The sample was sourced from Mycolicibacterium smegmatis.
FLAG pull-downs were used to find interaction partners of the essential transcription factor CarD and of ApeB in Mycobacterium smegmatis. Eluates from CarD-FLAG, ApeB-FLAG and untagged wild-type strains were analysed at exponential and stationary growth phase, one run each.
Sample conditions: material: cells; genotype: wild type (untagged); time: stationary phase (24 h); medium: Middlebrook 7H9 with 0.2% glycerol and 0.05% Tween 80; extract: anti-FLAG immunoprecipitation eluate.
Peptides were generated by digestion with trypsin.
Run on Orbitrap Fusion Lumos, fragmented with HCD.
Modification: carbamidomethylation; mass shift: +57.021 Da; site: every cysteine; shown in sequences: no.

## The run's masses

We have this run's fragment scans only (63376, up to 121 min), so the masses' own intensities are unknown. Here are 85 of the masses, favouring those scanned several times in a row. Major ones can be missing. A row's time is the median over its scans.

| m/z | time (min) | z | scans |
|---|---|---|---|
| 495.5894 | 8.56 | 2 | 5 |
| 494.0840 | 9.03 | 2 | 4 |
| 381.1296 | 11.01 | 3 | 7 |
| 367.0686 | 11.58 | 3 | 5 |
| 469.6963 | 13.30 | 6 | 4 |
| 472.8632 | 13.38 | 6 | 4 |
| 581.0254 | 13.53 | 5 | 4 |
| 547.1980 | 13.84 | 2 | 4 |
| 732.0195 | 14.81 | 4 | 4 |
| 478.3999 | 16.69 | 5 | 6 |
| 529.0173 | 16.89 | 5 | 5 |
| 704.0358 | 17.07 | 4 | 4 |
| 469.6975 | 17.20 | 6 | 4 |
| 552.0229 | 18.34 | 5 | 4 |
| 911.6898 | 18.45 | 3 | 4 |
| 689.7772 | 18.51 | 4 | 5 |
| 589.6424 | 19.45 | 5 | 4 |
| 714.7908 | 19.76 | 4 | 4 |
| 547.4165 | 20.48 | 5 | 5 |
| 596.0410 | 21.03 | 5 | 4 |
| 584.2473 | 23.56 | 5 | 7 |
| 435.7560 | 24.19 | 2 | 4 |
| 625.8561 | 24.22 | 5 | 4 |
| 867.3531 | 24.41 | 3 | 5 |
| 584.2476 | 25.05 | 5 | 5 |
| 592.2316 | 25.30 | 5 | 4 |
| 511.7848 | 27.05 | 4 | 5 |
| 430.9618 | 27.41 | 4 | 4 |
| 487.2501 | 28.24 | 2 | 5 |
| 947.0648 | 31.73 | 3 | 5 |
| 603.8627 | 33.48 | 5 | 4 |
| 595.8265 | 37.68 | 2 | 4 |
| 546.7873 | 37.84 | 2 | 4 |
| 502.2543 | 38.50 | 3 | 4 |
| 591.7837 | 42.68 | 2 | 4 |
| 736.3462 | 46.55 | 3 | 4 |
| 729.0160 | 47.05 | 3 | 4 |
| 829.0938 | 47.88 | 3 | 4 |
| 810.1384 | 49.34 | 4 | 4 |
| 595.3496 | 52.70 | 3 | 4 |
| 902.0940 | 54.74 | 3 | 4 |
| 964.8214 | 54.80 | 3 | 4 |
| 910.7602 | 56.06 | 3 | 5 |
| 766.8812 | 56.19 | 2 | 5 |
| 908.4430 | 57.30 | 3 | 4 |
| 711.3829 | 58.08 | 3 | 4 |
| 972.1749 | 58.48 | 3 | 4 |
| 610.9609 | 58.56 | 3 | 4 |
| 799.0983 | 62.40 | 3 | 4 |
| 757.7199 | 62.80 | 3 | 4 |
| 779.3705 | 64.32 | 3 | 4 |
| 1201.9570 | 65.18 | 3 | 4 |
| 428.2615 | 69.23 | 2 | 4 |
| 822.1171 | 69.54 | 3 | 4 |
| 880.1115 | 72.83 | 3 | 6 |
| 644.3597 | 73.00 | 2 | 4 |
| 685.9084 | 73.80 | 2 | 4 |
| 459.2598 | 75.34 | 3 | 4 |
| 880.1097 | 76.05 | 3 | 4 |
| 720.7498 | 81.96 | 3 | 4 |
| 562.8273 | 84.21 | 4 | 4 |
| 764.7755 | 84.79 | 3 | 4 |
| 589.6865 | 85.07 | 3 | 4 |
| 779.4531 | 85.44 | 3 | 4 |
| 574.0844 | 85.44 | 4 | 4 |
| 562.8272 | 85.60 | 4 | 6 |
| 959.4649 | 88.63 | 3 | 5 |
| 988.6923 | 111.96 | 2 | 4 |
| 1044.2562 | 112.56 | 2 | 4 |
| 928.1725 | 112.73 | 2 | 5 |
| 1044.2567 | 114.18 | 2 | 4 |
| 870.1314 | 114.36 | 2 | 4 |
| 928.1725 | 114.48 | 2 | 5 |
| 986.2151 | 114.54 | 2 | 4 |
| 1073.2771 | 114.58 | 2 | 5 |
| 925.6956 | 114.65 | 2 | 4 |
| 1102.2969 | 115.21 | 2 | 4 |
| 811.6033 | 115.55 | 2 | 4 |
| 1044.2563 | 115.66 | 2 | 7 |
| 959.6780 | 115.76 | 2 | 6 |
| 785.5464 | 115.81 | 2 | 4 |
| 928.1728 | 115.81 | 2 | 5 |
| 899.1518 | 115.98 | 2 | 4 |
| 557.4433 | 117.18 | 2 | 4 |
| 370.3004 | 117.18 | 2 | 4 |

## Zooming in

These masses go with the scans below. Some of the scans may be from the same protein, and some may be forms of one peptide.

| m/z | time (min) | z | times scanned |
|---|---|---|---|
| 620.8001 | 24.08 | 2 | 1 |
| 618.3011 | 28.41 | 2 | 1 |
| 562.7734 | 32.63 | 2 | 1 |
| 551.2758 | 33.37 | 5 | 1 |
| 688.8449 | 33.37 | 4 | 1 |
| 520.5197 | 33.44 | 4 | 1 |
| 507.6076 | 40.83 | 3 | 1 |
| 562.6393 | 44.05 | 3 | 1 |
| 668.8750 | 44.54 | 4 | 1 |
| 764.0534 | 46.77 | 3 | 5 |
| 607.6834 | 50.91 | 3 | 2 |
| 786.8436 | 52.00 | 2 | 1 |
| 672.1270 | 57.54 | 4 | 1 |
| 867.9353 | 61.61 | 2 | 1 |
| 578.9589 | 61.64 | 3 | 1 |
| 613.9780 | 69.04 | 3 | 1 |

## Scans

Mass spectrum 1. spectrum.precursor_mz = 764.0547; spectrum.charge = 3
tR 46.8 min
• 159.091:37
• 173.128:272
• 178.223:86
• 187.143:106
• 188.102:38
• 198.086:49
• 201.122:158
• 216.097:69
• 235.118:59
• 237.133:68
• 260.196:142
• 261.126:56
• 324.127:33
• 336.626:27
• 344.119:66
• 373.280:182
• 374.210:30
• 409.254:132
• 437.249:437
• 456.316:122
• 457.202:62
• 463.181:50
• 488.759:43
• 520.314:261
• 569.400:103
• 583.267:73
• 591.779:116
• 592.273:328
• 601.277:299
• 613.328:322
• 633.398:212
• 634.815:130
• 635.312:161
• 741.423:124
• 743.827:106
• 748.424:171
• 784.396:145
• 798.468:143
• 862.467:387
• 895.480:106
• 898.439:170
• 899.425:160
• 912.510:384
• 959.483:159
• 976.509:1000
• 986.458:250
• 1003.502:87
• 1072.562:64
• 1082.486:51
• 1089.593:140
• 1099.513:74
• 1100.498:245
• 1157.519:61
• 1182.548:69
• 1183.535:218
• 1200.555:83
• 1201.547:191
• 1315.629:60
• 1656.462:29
Interpretation: unidentified

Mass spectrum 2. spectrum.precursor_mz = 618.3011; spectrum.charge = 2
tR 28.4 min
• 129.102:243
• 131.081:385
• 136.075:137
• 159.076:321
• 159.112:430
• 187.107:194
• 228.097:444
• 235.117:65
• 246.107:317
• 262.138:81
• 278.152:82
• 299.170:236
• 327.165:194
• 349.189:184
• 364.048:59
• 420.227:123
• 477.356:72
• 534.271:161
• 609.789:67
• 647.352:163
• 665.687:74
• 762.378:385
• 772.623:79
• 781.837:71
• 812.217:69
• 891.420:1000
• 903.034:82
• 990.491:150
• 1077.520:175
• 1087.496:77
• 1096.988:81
Interpretation: SASVEDINAAMK (prob. 99%)
Protein: Glyceraldehyde-3-phosphate dehydrogenase (gapA, A0QWW2)
Interpreted peaks:
  278.152 y(2)
  349.189 y(3)
  420.227 y(4)
  534.271 y(5)
  647.352 y(6)
  762.378 y(7)
  891.420 y(8)
  990.491 y(9)
  1077.520 y(10)
  159.076 b(2)
  246.107 b(3)
  129.102 y(1)-H2O
  228.097 b(3)-H2O
  327.165 b(4)-H2O
  131.081 a(2)
  609.789 p-NH3²⁺
  159.112 int. SV-CO
  187.107 int. SV
  299.170 int. INA

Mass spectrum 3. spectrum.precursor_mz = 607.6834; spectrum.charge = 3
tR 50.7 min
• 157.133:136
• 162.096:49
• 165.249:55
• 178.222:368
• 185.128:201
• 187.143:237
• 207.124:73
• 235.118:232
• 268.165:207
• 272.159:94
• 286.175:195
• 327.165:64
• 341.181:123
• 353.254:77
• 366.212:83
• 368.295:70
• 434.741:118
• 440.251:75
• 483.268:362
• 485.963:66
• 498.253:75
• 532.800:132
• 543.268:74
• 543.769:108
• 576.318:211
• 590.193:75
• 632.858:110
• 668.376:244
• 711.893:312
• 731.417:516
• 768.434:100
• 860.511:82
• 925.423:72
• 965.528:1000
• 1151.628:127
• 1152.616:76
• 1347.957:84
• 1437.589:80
Interpretation: LATLSALSVPHPQAFLR (prob. 99%)
Protein: Hydrolase, alpha/beta fold family protein (MSMEG_3287, A0QXG0)
Interpreted peaks:
  731.417 y(6)
  366.212 y(6)²⁺
  434.741 y(7)²⁺
  965.528 y(8)
  483.268 y(8)²⁺
  532.800 y(9)²⁺
  1151.628 y(10)
  576.318 y(10)²⁺
  632.858 y(11)²⁺
  668.376 y(12)²⁺
  711.893 y(13)²⁺
  768.434 y(14)²⁺
  185.128 b(2)
  286.175 b(3)
  268.165 b(3)-H2O
  157.133 a(2)
  207.124 int. PH-CO
  235.118 int. PH
  272.159 int. LSA

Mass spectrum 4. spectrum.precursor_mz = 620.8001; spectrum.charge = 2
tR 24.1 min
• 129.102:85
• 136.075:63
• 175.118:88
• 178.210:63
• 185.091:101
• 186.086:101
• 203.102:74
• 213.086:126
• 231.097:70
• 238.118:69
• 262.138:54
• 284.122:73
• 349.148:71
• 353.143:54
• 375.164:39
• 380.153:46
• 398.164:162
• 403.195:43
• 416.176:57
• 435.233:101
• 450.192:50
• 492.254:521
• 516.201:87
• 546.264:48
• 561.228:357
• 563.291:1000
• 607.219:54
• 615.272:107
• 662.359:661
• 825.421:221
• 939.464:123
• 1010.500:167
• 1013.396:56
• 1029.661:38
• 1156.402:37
Interpretation: ETANYVAGPYR (prob. 99%)
Protein: Hydrolase, alpha/beta fold family protein (MSMEG_3287, A0QXG0)
Interpreted peaks:
  175.118 y(1)
  435.233 y(3)
  492.254 y(4)
  563.291 y(5)
  662.359 y(6)
  825.421 y(7)
  939.464 y(8)
  1010.500 y(9)
  231.097 b(2)
  416.176 b(4)
  546.264 y(5)-NH3
  213.086 b(2)-H2O
  284.122 b(3)-H2O
  398.164 b(4)-H2O
  561.228 b(5)-H2O
  203.102 a(2)
  186.086 int. AN
  349.148 int. ANY
  136.075 Y immonium

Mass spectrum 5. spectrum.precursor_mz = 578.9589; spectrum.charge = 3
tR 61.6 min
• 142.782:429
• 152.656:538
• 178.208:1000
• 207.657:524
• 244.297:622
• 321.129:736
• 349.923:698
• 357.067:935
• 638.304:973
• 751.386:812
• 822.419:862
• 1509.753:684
Interpretation: AMAEPGALTAALNWYR (prob. 60%)
Protein: Hydrolase, alpha/beta fold family protein (MSMEG_3287, A0QXG0), if the peptide is right
Interpreted peaks:
  638.304 y(4)
  751.386 y(5)
  822.419 y(6)

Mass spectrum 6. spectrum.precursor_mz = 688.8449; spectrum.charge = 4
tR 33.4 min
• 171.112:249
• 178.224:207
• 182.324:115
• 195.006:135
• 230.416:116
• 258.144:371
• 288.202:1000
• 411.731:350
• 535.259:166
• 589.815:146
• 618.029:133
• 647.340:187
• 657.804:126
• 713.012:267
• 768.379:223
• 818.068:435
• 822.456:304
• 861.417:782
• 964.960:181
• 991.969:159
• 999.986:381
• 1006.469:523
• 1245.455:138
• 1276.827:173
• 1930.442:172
Interpretation: GLMTTIHAYTQDQNLQDGPHKDLR (prob. 90%)
Protein: Glyceraldehyde-3-phosphate dehydrogenase (gapA, A0QWW2)
Interpreted peaks:
  288.202 y(2)
  822.456 y(7)
  411.731 y(7)²⁺
  589.815 y(10)²⁺
  768.379 y(13)²⁺
  999.986 y(17)²⁺
  861.417 y(22)³⁺
  171.112 b(2)
  657.804 b(12)-H2O²⁺

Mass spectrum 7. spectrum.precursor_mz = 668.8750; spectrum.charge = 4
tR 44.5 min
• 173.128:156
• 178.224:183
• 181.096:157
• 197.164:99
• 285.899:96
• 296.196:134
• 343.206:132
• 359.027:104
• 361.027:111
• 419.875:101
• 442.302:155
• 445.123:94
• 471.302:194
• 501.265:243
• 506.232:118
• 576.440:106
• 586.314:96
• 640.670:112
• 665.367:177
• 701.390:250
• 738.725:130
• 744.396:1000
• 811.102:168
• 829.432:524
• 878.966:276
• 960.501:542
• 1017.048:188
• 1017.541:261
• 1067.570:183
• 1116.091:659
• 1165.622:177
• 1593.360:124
Interpretation: KITVPTLYVWSDRDIAITEKPAR (prob. 90%)
Protein: Hydrolase, alpha/beta fold family protein (MSMEG_3287, A0QXG0)
Interpreted peaks:
  343.206 y(3)
  471.302 y(4)
  701.390 y(6)
  829.432 y(14)²⁺
  878.966 y(15)²⁺
  586.314 y(15)³⁺
  960.501 y(16)²⁺
  640.670 y(16)³⁺
  1017.048 y(17)²⁺
  1067.570 y(18)²⁺
  1116.091 y(19)²⁺
  744.396 y(19)³⁺
  811.102 y(21)³⁺
  442.302 b(4)
  1165.622 b(20)²⁺
  1017.541 y(17)²⁺ M+1

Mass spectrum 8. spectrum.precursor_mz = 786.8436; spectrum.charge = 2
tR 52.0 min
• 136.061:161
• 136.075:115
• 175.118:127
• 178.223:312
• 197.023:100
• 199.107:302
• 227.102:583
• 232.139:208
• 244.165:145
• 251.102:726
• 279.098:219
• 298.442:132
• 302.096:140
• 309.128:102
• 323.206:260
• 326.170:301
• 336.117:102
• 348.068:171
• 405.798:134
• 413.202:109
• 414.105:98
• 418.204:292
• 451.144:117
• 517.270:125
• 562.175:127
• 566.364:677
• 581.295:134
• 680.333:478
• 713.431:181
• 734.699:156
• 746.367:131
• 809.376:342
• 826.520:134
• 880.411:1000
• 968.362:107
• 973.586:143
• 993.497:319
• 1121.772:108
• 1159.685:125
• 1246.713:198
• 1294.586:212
Interpretation: DYGDEIAEYVGEGR (prob. 99%)
Protein: Thioredoxin-like fold domain-containing protein (MSMEI_1079, I7G4T6)
Interpreted peaks:
  175.118 y(1)
  232.139 y(2)
  418.204 y(4)
  517.270 y(5)
  680.333 y(6)
  809.376 y(7)
  880.411 y(8)
  993.497 y(9)
  1294.586 y(12)
  279.098 b(2)
  336.117 b(3)
  451.144 b(4)
  562.175 b(5)-H2O
  251.102 a(2)
  302.096 int. GDE
  136.075 Y immonium

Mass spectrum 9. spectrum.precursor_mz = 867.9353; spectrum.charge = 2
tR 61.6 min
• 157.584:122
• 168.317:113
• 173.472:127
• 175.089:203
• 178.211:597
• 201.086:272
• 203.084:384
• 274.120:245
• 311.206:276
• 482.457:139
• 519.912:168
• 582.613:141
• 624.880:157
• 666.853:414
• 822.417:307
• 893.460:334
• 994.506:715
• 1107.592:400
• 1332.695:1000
Interpretation: AMAEPGALTAALNWYR (prob. 90%)
Protein: Hydrolase, alpha/beta fold family protein (MSMEG_3287, A0QXG0)
Interpreted peaks:
  822.417 y(6)
  893.460 y(7)
  994.506 y(8)
  1107.592 y(9)
  1332.695 y(12)
  666.853 y(12)²⁺
  203.084 b(2)
  274.120 b(3)
  175.089 a(2)
  201.086 int. AE

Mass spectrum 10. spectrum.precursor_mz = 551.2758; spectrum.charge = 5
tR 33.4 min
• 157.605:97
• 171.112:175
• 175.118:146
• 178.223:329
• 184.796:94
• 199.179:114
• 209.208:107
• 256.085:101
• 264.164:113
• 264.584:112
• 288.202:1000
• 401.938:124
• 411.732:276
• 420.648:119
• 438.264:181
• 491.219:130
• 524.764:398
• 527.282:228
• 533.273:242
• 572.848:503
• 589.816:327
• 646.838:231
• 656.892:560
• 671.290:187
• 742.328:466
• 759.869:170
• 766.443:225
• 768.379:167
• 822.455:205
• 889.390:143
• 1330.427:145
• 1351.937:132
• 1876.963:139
Same neutral mass as scan 6, in a different charge state and at about the same time. Recurring here: that scan's b(2), y(2), y(7), y(7)²⁺, y(10)²⁺ and y(13)²⁺.
Interpretation: GLMTTIHAYTQDQNLQDGPHKDLR (prob. 90%)
Protein: Glyceraldehyde-3-phosphate dehydrogenase (gapA, A0QWW2)
Interpreted peaks:
  175.118 y(1)
  288.202 y(2)
  822.455 y(7)
  411.732 y(7)²⁺
  533.273 y(9)²⁺
  589.816 y(10)²⁺
  646.838 y(11)²⁺
  768.379 y(13)²⁺
  171.112 b(2)
  524.764 y(9)-NH3²⁺
  759.869 y(13)-NH3²⁺

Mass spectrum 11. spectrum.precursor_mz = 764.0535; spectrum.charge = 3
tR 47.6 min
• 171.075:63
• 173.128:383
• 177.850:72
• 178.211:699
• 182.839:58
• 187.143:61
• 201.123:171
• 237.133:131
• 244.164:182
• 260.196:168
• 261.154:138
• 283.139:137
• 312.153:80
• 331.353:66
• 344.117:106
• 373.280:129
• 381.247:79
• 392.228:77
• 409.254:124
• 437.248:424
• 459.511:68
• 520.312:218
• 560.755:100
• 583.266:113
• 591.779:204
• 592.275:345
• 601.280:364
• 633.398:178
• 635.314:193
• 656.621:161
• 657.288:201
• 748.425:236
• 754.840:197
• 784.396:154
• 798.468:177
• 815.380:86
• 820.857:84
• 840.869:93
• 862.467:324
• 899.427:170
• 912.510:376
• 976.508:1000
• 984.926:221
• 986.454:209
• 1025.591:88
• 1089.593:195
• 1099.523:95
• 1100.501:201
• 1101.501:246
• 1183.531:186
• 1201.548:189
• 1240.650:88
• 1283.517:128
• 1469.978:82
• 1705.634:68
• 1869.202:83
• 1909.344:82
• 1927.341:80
Interpretation: no reliable match

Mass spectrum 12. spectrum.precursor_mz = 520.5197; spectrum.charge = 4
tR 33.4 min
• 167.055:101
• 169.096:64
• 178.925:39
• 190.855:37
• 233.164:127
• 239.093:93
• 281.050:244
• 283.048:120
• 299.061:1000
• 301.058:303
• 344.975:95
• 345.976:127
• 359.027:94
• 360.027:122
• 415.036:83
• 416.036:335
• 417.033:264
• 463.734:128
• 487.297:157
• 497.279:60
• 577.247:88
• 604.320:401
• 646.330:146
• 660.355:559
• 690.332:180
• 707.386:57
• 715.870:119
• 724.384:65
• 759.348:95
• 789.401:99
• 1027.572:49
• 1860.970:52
Interpretation: FLDRNPEPALHVLQNCR (prob. 90%)
Protein: Uncharacterized protein (MSMEI_2642, I7FC48)
Interpreted peaks:
  577.247 y(4)
  690.332 y(5)
  789.401 y(6)
  463.734 y(7)²⁺
  604.320 y(10)²⁺
  646.330 b(5)
  233.164 a(2)

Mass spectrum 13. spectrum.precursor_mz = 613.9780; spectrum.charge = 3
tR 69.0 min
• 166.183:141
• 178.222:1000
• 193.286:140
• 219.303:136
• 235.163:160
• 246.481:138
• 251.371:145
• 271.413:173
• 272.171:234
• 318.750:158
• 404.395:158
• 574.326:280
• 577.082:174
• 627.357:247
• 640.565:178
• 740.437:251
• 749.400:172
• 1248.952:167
Interpretation: QGLASWYMYLNQLPR (prob. 60%)
Protein: Hydrolase, alpha/beta fold family protein (MSMEG_3287, A0QXG0), if the peptide is right
Interpreted peaks:
  272.171 y(2)
  627.357 y(5)
  740.437 y(6)

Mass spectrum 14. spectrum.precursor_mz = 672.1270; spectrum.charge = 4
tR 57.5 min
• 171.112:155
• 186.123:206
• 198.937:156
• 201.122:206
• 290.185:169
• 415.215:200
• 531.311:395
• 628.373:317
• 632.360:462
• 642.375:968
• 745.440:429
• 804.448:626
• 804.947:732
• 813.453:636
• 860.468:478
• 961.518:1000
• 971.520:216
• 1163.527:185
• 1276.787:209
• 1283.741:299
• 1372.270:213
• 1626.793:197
Interpretation: GKLDGYALRVPIPTGSVTDLTAELAK (prob. 90%)
Protein: Glyceraldehyde-3-phosphate dehydrogenase (gapA, A0QWW2)
Interpreted peaks:
  531.311 y(5)
  632.360 y(6)
  745.440 y(7)
  860.468 y(8)
  961.518 y(9)
  186.123 b(2)
  1283.741 b(12)
  642.375 b(12)²⁺
  813.453 b(16)²⁺
  201.122 y(2)-NH3
  804.448 b(16)-H2O²⁺
  415.215 int. LTAE
  804.947 b(16)-H2O²⁺ M+1

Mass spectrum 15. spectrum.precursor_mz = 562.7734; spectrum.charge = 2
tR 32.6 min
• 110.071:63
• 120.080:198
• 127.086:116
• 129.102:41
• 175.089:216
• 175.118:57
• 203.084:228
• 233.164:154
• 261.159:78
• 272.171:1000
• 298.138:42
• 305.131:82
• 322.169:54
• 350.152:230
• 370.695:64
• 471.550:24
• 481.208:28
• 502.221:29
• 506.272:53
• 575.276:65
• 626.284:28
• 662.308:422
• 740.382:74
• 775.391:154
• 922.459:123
Interpretation: AMFLSTSDPR (prob. 99%)
Protein: Hydrolase, alpha/beta fold family protein (MSMEG_3287, A0QXG0)
Interpreted peaks:
  175.118 y(1)
  272.171 y(2)
  575.276 y(5)
  662.308 y(6)
  775.391 y(7)
  922.459 y(8)
  203.084 b(2)
  350.152 b(3)
  175.089 a(2)
  233.164 int. FL-CO
  261.159 int. FL
  120.080 F immonium

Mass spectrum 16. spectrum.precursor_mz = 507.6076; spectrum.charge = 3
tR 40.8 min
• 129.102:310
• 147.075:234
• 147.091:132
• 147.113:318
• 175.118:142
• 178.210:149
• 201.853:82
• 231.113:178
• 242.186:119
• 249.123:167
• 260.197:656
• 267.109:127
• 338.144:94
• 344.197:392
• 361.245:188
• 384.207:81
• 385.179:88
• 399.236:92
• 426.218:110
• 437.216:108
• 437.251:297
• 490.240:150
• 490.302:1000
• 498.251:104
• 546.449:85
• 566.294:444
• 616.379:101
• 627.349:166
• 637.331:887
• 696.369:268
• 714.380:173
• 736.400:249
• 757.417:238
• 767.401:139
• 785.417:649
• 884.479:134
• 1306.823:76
Interpretation: RIELDSAVAEYVR (prob. 99%)
Protein: Uncharacterized protein (MSMEI_2642, I7FC48)
Interpreted peaks:
  175.118 y(1)
  437.251 y(3)
  566.294 y(4)
  637.331 y(5)
  736.400 y(6)
  399.236 b(3)
  627.349 b(5)
  714.380 b(6)
  785.417 b(7)
  884.479 b(8)
  696.369 b(6)-H2O
  767.401 b(7)-H2O
  384.207 b(7)-H2O²⁺
  757.417 a(7)

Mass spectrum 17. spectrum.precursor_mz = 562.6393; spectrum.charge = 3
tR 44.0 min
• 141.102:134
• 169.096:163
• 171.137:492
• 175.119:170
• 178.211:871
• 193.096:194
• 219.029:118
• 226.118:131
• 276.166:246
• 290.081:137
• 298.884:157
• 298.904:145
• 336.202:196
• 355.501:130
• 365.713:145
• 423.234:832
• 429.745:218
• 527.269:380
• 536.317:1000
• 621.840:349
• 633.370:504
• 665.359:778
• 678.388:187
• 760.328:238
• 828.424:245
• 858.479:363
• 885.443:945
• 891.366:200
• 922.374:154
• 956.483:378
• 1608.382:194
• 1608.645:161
Interpretation: VVHSPLPAGYELFTR (prob. 99%)
Protein: Uncharacterized protein (MSMEI_2642, I7FC48)
Interpreted peaks:
  175.119 y(1)
  276.166 y(2)
  536.317 y(4)
  665.359 y(5)
  828.424 y(6)
  885.443 y(7)
  956.483 y(8)
  527.269 y(9)²⁺
  336.202 b(3)
  423.234 b(4)
  633.370 b(6)
  365.713 b(7)²⁺
  858.479 b(9)
  429.745 b(9)²⁺
  141.102 int. PA-CO
  169.096 int. PA
  226.118 int. PAG

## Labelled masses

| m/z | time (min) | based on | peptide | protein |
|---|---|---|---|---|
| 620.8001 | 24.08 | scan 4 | ETANYVAGPYR | Hydrolase, alpha/beta fold family protein (A0QXG0) |
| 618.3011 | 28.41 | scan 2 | SASVEDINAAMK | gapA |
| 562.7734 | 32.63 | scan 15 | AMFLSTSDPR | Hydrolase, alpha/beta fold family protein (A0QXG0) |
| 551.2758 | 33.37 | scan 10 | GLMTTIHAYTQDQNLQDGPHKDLR | gapA |
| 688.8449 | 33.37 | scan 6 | GLMTTIHAYTQDQNLQDGPHKDLR | gapA |
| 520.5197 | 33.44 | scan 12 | FLDRNPEPALHVLQNCR | Uncharacterized protein (I7FC48) |
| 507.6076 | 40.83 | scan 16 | RIELDSAVAEYVR | Uncharacterized protein (I7FC48) |
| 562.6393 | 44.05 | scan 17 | VVHSPLPAGYELFTR | Uncharacterized protein (I7FC48) |
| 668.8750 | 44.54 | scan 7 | KITVPTLYVWSDRDIAITEKPAR | Hydrolase, alpha/beta fold family protein (A0QXG0) |
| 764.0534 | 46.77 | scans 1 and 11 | unknown | - |
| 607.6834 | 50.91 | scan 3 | LATLSALSVPHPQAFLR | Hydrolase, alpha/beta fold family protein (A0QXG0) |
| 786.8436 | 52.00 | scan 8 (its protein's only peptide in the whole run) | DYGDEIAEYVGEGR | Thioredoxin-like fold domain-containing protein (I7G4T6) (rests on one peptide) |
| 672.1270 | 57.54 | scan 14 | GKLDGYALRVPIPTGSVTDLTAELAK | gapA |
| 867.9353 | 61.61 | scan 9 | AMAEPGALTAALNWYR | Hydrolase, alpha/beta fold family protein (A0QXG0) |
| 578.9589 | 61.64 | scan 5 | AMAEPGALTAALNWYR (uncertain) | Hydrolase, alpha/beta fold family protein (A0QXG0), if the peptide is right |
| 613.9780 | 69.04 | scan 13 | QGLASWYMYLNQLPR (uncertain) | Hydrolase, alpha/beta fold family protein (A0QXG0), if the peptide is right |

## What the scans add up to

- Scans 2, 6, 10 and 14: 3 peptides of Glyceraldehyde-3-phosphate dehydrogenase (gapA, A0QWW2). These scans cover residues 180-203 and 232-269 of its 340 residues.
- Scans 3, 4, 7, 9 and 15: 5 peptides of Hydrolase, alpha/beta fold family protein (MSMEG_3287, A0QXG0). These scans cover residues 115-131, 188-213 and 222-255 of its 287 residues. Scans 5 and 13 may belong here too.
- Scans 12, 16 and 17: 3 peptides of Uncharacterized protein (MSMEI_2642, I7FC48). These scans cover residues 2-16, 129-145 and 172-184 of its 242 residues.